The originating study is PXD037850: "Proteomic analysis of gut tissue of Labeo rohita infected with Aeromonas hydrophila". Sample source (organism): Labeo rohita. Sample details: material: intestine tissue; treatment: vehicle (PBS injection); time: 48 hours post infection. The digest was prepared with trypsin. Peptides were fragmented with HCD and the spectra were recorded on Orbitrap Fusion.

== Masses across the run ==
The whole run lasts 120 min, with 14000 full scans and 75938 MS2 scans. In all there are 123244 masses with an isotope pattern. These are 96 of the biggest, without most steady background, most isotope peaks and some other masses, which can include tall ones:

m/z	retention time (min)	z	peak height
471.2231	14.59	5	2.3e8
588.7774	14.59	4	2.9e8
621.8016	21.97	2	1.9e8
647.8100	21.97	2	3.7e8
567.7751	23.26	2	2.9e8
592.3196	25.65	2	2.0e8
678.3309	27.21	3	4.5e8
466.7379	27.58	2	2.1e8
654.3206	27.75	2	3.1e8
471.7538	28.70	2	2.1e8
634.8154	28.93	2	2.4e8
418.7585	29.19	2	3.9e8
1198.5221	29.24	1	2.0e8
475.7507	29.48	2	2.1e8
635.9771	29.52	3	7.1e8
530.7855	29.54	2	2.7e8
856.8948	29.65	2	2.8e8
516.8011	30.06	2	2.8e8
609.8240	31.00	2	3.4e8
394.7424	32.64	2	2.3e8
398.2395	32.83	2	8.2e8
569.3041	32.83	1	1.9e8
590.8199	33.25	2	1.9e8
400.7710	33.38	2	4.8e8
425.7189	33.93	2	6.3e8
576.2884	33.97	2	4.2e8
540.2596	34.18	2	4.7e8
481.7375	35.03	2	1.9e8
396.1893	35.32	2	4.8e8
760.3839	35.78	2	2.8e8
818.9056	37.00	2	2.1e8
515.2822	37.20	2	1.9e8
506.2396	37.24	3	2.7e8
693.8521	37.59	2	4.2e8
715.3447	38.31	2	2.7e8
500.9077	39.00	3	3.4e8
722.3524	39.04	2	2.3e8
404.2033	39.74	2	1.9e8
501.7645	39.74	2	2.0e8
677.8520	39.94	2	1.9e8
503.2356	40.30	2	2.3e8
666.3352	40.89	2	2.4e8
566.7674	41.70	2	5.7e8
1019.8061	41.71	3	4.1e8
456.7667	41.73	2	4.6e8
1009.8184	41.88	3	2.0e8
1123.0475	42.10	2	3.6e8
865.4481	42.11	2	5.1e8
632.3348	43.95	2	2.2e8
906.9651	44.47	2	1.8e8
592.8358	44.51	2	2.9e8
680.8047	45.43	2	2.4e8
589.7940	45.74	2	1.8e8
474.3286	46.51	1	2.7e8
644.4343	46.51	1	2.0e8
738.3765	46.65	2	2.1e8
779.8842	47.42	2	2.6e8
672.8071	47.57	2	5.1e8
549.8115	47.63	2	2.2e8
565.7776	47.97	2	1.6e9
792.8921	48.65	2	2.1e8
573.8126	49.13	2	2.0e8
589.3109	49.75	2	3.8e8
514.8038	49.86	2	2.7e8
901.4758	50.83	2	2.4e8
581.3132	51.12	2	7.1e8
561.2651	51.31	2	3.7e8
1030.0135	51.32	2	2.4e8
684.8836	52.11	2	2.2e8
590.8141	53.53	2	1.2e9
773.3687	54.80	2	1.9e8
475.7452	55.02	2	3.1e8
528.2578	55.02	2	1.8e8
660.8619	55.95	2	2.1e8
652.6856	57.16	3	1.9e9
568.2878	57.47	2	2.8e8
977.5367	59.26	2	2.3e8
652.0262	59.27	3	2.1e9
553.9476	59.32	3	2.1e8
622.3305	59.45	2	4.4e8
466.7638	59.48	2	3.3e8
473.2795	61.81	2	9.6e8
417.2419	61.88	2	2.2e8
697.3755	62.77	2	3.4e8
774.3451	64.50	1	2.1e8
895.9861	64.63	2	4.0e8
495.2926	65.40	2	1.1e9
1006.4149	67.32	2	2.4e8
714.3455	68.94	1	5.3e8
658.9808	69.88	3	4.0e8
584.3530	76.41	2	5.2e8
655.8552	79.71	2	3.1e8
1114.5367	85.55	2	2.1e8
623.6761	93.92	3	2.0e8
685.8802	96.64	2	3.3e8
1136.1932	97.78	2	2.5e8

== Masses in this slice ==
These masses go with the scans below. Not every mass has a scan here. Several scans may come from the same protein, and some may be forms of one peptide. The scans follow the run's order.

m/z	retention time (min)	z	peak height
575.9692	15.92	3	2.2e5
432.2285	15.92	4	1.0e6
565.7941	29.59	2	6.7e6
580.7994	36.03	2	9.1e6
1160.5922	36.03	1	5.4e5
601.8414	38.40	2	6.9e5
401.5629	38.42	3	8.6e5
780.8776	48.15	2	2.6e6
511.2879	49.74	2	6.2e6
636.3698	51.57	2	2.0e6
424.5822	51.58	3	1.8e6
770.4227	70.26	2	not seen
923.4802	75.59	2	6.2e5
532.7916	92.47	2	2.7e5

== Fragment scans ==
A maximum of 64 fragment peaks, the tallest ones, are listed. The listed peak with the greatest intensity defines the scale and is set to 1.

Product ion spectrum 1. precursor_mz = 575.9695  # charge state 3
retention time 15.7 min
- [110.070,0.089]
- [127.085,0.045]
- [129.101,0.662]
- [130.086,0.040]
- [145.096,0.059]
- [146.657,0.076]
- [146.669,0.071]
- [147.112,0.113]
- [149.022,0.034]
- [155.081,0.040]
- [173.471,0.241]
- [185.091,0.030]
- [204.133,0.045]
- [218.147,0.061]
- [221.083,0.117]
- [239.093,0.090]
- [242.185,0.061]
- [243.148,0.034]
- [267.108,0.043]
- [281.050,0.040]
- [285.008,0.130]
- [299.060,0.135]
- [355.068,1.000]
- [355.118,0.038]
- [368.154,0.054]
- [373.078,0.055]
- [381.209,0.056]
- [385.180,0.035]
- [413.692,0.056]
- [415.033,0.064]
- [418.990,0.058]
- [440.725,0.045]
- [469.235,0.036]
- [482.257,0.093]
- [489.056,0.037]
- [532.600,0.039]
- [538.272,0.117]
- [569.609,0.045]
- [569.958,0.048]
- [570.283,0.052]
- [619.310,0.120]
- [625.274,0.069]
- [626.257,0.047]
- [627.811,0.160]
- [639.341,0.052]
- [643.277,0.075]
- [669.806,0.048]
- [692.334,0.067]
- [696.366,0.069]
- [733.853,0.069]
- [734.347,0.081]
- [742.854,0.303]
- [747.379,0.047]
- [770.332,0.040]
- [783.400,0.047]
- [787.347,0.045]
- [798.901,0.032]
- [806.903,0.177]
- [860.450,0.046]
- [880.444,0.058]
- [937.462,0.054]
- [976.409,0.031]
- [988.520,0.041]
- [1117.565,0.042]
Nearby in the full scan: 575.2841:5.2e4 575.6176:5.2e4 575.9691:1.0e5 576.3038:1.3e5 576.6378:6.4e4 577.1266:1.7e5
Top hit: IKTEHEQLQHTYAK
Chance of being right: 0.99
Source protein: Lamin-B1 (ROHU_009339, A0A498LZD2)
Peak assignments: 110.070 -> imm H, 129.101 -> y1-H2O+, 130.086 -> y1-NH3+, 147.112 -> y1+, 218.147 -> y2+, 242.185 -> b2+, 368.154 -> int(TEH), 381.209 -> y3+, 482.257 -> y4+, 538.272 -> y13+++, 569.958 -> precursor-H2O+++, 570.283 -> precursor-NH3+++, 619.310 -> y5+, 627.811 -> y10++, 692.334 -> y11++, 733.853 -> y12-H2O++, 734.347 -> y12-NH3++, 742.854 -> y12++, 747.379 -> y6+, 806.903 -> y13++, 860.450 -> y7+, 988.520 -> y8+, 1117.565 -> y9+

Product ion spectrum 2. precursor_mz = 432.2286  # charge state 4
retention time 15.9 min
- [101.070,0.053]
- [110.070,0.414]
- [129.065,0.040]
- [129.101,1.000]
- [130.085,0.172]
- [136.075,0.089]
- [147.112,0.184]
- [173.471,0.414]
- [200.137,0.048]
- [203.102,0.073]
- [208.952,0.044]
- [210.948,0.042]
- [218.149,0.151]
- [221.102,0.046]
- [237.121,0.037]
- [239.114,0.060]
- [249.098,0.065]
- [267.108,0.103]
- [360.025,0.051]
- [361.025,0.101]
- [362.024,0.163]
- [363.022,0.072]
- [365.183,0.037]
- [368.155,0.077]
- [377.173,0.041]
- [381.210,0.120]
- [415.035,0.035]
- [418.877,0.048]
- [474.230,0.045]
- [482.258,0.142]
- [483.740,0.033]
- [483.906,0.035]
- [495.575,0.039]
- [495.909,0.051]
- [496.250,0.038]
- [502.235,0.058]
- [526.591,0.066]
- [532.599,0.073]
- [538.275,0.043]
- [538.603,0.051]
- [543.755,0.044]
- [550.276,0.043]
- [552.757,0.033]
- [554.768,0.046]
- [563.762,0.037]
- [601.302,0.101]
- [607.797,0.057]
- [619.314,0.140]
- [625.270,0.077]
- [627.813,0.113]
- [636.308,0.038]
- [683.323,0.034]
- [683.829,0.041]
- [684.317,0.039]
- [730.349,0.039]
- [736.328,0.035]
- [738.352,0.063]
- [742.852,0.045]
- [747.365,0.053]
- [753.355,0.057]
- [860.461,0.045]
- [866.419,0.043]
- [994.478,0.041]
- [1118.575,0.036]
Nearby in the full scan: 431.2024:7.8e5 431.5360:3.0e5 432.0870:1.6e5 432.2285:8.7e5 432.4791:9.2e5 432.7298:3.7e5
The same neutral mass as scan 1, in a different charge state and at about the same time. Recurring here: that scan's y3+, y4+, y5+, y6+, y7+, y10++, y12++ and y13+++.
Top hit: IKTEHEQLQHTYAK
Chance of being right: 0.99
Source protein: Lamin-B1 (ROHU_009339, A0A498LZD2)
Peak assignments: 101.070 -> imm Q, 110.070 -> imm H, 129.101 -> y1-H2O+, 130.085 -> y1-NH3+, 136.075 -> imm Y, 147.112 -> y1+, 200.137 -> y2-H2O+, 218.149 -> y2+, 365.183 -> y6-H2O++, 368.155 -> int(TEH), 381.210 -> y3+, 418.877 -> y10+++, 482.258 -> y4+, 495.575 -> y12+++, 495.909 -> y12+++ 13C, 496.250 -> int(KTEH), 538.275 -> y13+++, 550.276 -> y9-H2O++, 601.302 -> y5-H2O+, 619.314 -> y5+, 627.813 -> y10++, 683.323 -> y11-H2O++, 683.829 -> y11-NH3++, 730.349 -> y6-NH3+, 742.852 -> y12++, 747.365 -> y6+, 860.461 -> y7+, 866.419 -> b7+

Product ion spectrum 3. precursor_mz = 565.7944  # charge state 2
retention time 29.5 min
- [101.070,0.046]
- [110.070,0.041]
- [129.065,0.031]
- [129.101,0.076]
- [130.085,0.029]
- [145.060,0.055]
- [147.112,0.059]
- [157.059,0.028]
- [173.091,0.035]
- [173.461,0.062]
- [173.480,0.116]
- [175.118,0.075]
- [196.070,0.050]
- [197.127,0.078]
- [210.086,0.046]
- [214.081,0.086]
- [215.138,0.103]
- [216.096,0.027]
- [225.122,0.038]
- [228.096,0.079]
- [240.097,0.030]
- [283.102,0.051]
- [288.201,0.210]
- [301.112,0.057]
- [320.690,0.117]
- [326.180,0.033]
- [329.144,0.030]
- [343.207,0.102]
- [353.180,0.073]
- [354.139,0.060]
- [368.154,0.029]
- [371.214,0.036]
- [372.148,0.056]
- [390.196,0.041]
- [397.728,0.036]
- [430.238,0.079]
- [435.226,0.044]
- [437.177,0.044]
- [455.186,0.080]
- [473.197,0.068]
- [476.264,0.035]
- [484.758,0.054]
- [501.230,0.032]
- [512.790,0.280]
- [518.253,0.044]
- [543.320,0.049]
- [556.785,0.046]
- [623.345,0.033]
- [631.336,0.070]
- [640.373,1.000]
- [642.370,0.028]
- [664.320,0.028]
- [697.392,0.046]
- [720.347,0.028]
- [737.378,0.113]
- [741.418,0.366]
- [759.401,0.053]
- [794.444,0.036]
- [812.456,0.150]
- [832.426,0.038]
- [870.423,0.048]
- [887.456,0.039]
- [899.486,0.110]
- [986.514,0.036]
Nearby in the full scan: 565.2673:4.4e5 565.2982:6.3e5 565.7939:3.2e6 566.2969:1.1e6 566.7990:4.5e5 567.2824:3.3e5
Top hit: GSSSATPLSPAR
Chance of being right: 0.99
Source protein: Lamin-B1 (ROHU_009339, A0A498LZD2)
Peak assignments: 145.060 -> b2+, 173.091 -> int(AT), 175.118 -> y1+, 214.081 -> b3-H2O+, 301.112 -> b4-H2O+, 320.690 -> y6++, 326.180 -> y3-NH3+, 343.207 -> y3+, 371.214 -> y7++, 372.148 -> b5-H2O+, 397.728 -> y8-H2O++, 430.238 -> y4+, 473.197 -> b6-H2O+, 484.758 -> y10-H2O++, 543.320 -> y5+, 556.785 -> precursor-H2O++, 623.345 -> y6-NH3+, 640.373 -> y6+, 741.418 -> y7+, 794.444 -> y8-H2O+, 812.456 -> y8+, 899.486 -> y9+, 986.514 -> y10+

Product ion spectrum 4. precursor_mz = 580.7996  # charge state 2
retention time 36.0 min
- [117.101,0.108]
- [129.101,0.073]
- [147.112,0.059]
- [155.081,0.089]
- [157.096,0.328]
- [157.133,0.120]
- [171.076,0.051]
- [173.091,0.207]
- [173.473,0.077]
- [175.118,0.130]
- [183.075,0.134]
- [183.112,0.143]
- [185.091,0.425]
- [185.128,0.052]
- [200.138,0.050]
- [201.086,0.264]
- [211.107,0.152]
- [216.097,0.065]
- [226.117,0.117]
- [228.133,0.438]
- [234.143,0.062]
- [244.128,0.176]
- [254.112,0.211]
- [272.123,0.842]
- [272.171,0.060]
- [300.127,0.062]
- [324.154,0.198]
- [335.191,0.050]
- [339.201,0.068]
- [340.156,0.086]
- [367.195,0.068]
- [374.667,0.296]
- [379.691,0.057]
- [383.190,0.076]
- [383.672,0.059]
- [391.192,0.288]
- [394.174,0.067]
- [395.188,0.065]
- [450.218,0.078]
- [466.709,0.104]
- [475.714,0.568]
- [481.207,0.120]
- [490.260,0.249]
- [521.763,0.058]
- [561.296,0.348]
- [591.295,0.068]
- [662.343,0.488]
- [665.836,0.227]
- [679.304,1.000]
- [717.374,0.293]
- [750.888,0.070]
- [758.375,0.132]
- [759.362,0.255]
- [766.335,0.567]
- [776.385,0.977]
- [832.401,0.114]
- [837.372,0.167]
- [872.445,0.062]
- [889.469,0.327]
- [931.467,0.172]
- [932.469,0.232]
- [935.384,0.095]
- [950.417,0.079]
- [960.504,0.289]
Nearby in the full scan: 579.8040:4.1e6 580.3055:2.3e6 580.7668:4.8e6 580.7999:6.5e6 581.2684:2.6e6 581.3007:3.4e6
Top hit: EAALNTAVSER
Chance of being right: 0.99
Source protein: Lamin-B1 (ROHU_009339, A0A498LZD2)
Peak assignments: 157.133 -> int(AL-CO), 173.091 -> a2+, 175.118 -> y1+, 183.075 -> b2-H2O+, 185.128 -> int(AL), 200.138 -> int(LN-CO), 201.086 -> b2+, 216.097 -> int(NT), 228.133 -> int(LN), 244.128 -> a3+, 254.112 -> b3-H2O+, 272.123 -> b3+, 367.195 -> b4-H2O+, 379.691 -> y7-H2O++, 391.192 -> y3+, 490.260 -> y4+, 561.296 -> y5+, 662.343 -> y6+, 758.375 -> y7-H2O+, 759.362 -> y7-NH3+, 776.385 -> y7+, 872.445 -> y8-NH3+, 889.469 -> y8+, 960.504 -> y9+

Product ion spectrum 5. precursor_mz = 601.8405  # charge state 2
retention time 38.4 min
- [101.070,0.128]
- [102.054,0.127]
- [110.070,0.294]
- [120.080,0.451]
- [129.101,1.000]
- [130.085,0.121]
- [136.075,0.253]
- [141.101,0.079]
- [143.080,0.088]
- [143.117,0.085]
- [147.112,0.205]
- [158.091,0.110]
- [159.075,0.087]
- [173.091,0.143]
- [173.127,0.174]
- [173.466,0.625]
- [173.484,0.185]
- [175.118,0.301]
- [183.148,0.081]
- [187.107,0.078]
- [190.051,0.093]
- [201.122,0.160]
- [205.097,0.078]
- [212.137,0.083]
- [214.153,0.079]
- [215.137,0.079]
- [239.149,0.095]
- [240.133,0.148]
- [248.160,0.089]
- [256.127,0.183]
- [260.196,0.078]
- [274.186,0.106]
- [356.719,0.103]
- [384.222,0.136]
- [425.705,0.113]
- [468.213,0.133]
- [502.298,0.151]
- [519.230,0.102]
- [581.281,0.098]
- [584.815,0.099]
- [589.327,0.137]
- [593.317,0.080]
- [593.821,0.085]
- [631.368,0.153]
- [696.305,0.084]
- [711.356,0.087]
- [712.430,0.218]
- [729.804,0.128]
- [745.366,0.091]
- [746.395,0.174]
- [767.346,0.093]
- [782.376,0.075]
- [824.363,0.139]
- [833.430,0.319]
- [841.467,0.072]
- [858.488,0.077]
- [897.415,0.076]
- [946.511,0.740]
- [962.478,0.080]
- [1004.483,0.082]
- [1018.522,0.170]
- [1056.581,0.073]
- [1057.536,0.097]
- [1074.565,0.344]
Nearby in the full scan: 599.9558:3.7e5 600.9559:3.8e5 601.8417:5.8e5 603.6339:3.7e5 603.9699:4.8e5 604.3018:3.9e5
Top hit: KQLSDETLLR
Chance of being right: 0.98
Source protein: Lamin-B1 (ROHU_009339, A0A498LZD2)
Peak assignments: 101.070 -> imm Q, 102.054 -> imm E, 158.091 -> y1-NH3+, 175.118 -> y1+, 239.149 -> b2-H2O+, 240.133 -> b2-NH3+, 593.317 -> precursor-NH3++, 593.821 -> precursor-NH3++ 13C, 631.368 -> y5+, 746.395 -> y6+, 833.430 -> y7+, 946.511 -> y8+, 1057.536 -> y9-NH3+, 1074.565 -> y9+

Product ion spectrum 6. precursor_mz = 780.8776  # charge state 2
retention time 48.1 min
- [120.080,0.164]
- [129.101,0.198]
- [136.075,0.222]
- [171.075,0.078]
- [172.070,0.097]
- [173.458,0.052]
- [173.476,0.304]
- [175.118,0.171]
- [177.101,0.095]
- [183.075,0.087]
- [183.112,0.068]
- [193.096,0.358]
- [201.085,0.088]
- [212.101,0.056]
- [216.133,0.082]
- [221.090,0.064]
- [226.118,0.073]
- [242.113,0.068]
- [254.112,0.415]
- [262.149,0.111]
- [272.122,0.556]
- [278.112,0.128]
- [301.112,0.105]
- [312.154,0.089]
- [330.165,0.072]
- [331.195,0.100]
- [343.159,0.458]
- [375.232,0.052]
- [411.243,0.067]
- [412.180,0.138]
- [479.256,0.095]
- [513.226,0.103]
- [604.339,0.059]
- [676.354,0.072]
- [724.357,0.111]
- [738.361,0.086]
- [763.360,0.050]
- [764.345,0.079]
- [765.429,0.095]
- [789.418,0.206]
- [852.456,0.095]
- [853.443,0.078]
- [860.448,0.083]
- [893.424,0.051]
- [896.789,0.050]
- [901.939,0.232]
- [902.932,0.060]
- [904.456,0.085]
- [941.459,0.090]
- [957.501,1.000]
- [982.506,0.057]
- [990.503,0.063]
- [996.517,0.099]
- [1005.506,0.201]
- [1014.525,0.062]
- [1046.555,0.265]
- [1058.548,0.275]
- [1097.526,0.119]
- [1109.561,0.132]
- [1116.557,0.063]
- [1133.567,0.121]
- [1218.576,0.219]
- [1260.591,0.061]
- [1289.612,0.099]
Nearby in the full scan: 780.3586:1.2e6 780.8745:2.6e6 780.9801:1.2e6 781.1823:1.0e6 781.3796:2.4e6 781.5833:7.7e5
Top hit: (+42.01)-ASAAC(+57.02)TPAGQQTLSR
Chance of being right: 0.99
Source protein: Lamin-B1 (ROHU_009339, A0A498LZD2)
Peak assignments: 175.118 -> y1+, 183.075 -> b2-H2O+, 201.085 -> b2+, 226.118 -> int(PAG), 254.112 -> b3-H2O+, 262.149 -> y2+, 272.122 -> b3+, 343.159 -> b4+, 375.232 -> y3+, 479.256 -> y9++, 604.339 -> y5+, 724.357 -> y14++, 789.418 -> y7+, 860.448 -> y8+, 957.501 -> y9+, 1058.548 -> y10+, 1218.576 -> y11+, 1289.612 -> y12+

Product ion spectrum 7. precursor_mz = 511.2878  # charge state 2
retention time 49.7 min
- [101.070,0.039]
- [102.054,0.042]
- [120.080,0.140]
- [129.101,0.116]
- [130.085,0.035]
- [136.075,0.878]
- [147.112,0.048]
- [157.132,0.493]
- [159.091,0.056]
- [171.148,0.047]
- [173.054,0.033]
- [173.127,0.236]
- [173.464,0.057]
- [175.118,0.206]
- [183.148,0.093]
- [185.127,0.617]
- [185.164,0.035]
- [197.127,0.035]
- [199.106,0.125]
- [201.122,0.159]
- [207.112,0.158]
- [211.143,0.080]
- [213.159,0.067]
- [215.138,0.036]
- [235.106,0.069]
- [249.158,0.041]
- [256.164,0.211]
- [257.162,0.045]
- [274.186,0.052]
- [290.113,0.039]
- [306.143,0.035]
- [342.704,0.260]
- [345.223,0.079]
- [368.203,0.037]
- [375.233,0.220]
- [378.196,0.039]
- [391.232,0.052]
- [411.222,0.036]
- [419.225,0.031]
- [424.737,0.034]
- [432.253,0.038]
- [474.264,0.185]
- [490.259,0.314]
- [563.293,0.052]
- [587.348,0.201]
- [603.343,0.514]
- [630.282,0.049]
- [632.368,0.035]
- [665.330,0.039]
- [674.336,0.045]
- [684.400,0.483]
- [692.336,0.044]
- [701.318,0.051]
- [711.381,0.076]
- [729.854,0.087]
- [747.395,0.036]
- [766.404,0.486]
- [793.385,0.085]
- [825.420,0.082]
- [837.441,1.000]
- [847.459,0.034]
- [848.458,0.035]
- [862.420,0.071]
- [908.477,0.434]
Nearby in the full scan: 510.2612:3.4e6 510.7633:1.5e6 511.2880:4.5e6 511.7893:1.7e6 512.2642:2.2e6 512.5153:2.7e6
Top hit: LAAYIDTVR
Chance of being right: 0.99
Source protein: Lamin-B1 (ROHU_009339, A0A498LZD2)
Peak assignments: 136.075 -> imm Y, 157.132 -> a2+, 173.127 -> int(TV-CO), 175.118 -> y1+, 185.127 -> b2+, 201.122 -> int(TV), 207.112 -> int(AY-CO), 235.106 -> int(AY), 256.164 -> b3+, 257.162 -> y2-NH3+, 274.186 -> y2+, 306.143 -> int(AAY), 375.233 -> y3+, 391.232 -> a4+, 419.225 -> b4+, 490.259 -> y4+, 603.343 -> y5+, 766.404 -> y6+, 837.441 -> y7+, 908.477 -> y8+
Probably co-isolated: GDYPLEAVR, 2+, precursor 510.26. Ions: 173.054 -> b2+, 345.223 -> y3+, 474.264 -> y4+, 587.348 -> y5+, 684.400 -> y6+, 847.459 -> y7+

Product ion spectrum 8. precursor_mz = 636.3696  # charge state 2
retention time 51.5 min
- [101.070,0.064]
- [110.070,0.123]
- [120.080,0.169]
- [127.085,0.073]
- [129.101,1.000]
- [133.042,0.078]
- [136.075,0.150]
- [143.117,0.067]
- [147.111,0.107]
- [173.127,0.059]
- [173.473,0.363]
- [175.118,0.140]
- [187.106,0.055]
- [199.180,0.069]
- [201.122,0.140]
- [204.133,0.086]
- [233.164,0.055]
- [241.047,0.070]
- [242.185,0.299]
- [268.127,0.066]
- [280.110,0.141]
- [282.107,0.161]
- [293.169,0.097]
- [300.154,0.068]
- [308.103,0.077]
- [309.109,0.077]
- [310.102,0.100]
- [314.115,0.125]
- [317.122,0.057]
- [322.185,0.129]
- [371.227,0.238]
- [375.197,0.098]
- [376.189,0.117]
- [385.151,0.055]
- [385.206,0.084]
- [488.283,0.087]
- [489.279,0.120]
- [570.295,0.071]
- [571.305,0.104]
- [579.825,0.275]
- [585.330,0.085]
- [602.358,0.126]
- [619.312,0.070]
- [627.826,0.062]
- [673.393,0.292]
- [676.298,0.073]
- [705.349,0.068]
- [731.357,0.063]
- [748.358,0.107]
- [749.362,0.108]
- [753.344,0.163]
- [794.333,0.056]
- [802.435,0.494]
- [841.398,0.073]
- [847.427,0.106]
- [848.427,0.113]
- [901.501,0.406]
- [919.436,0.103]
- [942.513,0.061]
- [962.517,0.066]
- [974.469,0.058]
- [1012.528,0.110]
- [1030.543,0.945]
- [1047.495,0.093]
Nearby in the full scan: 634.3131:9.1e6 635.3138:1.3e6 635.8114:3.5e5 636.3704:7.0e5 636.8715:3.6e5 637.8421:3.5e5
Top hit: LKEVEALLNSR
Chance of being right: 0.99
Source protein: Lamin-B1 (ROHU_009339, A0A498LZD2)
Peak assignments: 175.118 -> y1+, 242.185 -> b2+, 293.169 -> y5-NH3++, 300.154 -> int(VEA), 371.227 -> b3+, 376.189 -> y3+, 489.279 -> y4+, 571.305 -> y10-NH3++, 579.825 -> y10++, 585.330 -> y5-NH3+, 602.358 -> y5+, 673.393 -> y6+, 802.435 -> y7+, 901.501 -> y8+, 1012.528 -> y9-H2O+, 1030.543 -> y9+

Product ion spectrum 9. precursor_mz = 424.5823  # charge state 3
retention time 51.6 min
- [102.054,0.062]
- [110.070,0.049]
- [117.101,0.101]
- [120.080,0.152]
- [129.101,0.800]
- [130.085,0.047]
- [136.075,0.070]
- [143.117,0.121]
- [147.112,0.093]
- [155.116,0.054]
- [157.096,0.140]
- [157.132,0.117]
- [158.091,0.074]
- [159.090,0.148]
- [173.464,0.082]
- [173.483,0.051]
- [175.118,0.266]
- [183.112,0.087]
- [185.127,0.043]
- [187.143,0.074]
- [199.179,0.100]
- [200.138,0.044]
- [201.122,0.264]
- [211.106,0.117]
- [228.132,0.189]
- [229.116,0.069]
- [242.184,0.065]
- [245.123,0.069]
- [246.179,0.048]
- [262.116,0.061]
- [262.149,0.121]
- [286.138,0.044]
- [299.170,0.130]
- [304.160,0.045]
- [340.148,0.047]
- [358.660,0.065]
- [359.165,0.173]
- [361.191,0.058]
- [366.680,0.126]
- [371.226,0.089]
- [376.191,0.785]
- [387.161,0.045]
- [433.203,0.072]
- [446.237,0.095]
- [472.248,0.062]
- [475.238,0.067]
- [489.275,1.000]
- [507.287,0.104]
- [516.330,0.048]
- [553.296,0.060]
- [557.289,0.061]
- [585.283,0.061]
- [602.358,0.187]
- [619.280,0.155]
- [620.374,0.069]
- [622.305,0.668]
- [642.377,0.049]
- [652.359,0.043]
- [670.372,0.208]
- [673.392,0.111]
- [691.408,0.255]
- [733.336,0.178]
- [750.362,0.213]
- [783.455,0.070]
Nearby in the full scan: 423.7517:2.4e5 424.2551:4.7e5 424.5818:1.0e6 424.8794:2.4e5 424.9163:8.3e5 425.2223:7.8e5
Same neutral mass as scan 8, in a different charge state and at about the same time. Recurring here: scan 8's b2+, b3+, y1+, y3+, y4+, y5+ and y6+.
Top hit: LKEVEALLNSR
Chance of being right: 0.98
Source protein: Lamin-B1 (ROHU_009339, A0A498LZD2)
Peak assignments: 102.054 -> imm E, 158.091 -> y1-NH3+, 175.118 -> y1+, 242.184 -> b2+, 245.123 -> y2-NH3+, 262.149 -> y2+, 359.165 -> y3-NH3+, 371.226 -> b3+, 376.191 -> y3+, 472.248 -> y4-NH3+, 489.275 -> y4+, 602.358 -> y5+, 642.377 -> a6+, 652.359 -> b6-H2O+, 670.372 -> b6+, 673.392 -> y6+, 783.455 -> b7+

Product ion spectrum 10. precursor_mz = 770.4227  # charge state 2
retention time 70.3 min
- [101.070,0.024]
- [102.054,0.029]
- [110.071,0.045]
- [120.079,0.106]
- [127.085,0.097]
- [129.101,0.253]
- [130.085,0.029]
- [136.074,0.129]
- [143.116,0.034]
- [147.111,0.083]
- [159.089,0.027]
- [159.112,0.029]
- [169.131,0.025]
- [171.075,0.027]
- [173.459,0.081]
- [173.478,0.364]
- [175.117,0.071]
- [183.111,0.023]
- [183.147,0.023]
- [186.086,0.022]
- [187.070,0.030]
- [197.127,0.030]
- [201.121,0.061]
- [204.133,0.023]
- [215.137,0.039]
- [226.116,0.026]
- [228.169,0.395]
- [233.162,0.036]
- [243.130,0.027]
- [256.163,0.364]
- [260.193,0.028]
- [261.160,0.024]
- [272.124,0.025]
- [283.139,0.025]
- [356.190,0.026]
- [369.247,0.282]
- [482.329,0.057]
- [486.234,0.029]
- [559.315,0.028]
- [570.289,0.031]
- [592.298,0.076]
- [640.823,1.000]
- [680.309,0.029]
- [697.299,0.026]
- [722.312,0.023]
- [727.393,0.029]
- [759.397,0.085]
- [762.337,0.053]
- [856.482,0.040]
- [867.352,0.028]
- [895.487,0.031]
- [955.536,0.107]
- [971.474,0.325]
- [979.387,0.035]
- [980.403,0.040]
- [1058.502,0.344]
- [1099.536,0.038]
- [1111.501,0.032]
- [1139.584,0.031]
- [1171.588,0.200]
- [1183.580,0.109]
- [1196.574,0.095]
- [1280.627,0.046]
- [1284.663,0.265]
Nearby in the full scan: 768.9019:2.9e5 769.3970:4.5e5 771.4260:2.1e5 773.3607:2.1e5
Top hit: (+57.02)-VVLLSPDGEEVAVR
Chance of being right: 0.35
Source protein: a variant or close relative of Lamin-B1 (ROHU_009339, A0A498LZD2), if the peptide is right
Peak assignments: 102.054 -> imm E, 129.101 -> a1+, 175.117 -> y1+, 183.111 -> int(LS-H2O), 187.070 -> int(GE), 201.121 -> int(LS), 228.169 -> a2+, 256.163 -> b2+, 369.247 -> b3+, 482.329 -> b4+, 486.234 -> y9++, 759.397 -> y7+, 971.474 -> y9+, 1058.502 -> y10+, 1171.588 -> y11+, 1284.663 -> y12+

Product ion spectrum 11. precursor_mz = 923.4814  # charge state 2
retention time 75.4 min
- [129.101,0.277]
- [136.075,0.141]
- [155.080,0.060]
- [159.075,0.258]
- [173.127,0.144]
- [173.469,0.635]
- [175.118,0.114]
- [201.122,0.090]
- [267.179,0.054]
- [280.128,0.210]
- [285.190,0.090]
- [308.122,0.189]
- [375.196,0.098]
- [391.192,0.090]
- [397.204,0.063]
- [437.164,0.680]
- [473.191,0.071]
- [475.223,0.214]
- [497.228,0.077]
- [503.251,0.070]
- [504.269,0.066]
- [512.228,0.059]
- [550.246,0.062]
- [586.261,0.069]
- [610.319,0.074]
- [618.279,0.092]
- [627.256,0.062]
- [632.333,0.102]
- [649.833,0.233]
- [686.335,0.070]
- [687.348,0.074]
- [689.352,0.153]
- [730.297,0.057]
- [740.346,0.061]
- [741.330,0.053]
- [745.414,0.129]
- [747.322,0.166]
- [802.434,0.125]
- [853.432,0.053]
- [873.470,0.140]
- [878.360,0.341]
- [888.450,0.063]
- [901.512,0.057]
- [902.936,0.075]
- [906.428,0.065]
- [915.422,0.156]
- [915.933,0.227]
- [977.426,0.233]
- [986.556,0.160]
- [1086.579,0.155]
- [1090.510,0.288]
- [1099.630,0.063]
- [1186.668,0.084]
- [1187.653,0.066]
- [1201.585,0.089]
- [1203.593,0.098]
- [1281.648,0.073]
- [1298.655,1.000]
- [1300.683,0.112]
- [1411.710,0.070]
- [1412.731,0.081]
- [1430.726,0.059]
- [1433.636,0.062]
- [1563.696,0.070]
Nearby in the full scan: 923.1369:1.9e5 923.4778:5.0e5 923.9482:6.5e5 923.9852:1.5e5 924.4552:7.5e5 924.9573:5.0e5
Top hit: SLESENSLLQLQISER
Chance of being right: 0.99
Source protein: Lamin-B1 (ROHU_009339, A0A498LZD2)
Peak assignments: 173.127 -> a2+, 175.118 -> y1+, 201.122 -> b2+, 391.192 -> y3+, 504.269 -> y4+, 632.333 -> y5+, 745.414 -> y6+, 873.470 -> y7+, 986.556 -> y8+, 1099.630 -> y9+, 1186.668 -> y10+, 1412.731 -> y12-NH3+

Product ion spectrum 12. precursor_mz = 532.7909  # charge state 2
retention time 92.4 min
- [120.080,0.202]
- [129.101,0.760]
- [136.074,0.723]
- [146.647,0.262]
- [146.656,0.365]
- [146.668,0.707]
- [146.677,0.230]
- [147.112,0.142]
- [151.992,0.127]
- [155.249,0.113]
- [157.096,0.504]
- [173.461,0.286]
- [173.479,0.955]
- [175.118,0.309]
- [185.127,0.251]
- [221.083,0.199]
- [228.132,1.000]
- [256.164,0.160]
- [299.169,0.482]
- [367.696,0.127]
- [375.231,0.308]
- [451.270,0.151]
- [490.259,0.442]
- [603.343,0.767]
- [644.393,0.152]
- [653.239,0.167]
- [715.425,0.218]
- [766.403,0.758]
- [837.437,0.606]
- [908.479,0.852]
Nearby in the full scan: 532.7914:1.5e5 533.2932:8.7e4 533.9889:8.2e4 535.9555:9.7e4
Compared with scan 7, this peptide measures about 43.01 Da heavier. Recurring here: scan 7's y1+, y3+, y4+, y5+, y6+, y7+ and y8+. Shifted by that mass: scan 7's b2+ to 228.132, b3+ to 299.169.
Top hit: (+43.01)-LAAYIDTVR
Chance of being right: 0.90
Source protein: Lamin-B1 (ROHU_009339, A0A498LZD2)
Peak assignments: 129.101 -> a1+, 136.074 -> imm Y, 157.096 -> b1+, 175.118 -> y1+, 228.132 -> b2+, 299.169 -> b3+, 375.231 -> y3+, 490.259 -> y4+, 603.343 -> y5+, 766.403 -> y6+, 837.437 -> y7+, 908.479 -> y8+

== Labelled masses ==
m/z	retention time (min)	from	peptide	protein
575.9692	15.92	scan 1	IKTEHEQLQHTYAK	Lamin-B1 (A0A498LZD2)
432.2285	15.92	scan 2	IKTEHEQLQHTYAK	Lamin-B1 (A0A498LZD2)
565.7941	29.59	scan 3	GSSSATPLSPAR	Lamin-B1 (A0A498LZD2)
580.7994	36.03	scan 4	EAALNTAVSER	Lamin-B1 (A0A498LZD2)
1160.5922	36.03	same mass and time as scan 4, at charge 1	EAALNTAVSER	Lamin-B1 (A0A498LZD2)
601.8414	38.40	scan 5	KQLSDETLLR	Lamin-B1 (A0A498LZD2)
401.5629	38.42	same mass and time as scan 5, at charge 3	KQLSDETLLR	Lamin-B1 (A0A498LZD2)
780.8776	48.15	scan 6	(+42.01)-ASAAC(+57.02)TPAGQQTLSR	Lamin-B1 (A0A498LZD2)
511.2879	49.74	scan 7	LAAYIDTVR	Lamin-B1 (A0A498LZD2)
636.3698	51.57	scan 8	LKEVEALLNSR	Lamin-B1 (A0A498LZD2)
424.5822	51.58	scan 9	LKEVEALLNSR	Lamin-B1 (A0A498LZD2)
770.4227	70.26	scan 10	(+57.02)-VVLLSPDGEEVAVR (only a guess)	a variant or close relative of Lamin-B1 (A0A498LZD2), if the peptide is right
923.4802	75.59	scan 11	SLESENSLLQLQISER	Lamin-B1 (A0A498LZD2)
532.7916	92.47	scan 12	(+43.01)-LAAYIDTVR	Lamin-B1 (A0A498LZD2)

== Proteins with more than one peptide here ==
- Scans 1, 2, 3, 4, 5, 6, 7, 8, 9, 11 and 12: 8 peptides of Lamin-B1 (ROHU_009339, A0A498LZD2). These scans cover residues 2-28, 45-69, 112-125, 137-158 and 184-193 of its 552 residues. Scan 10 may belong here too.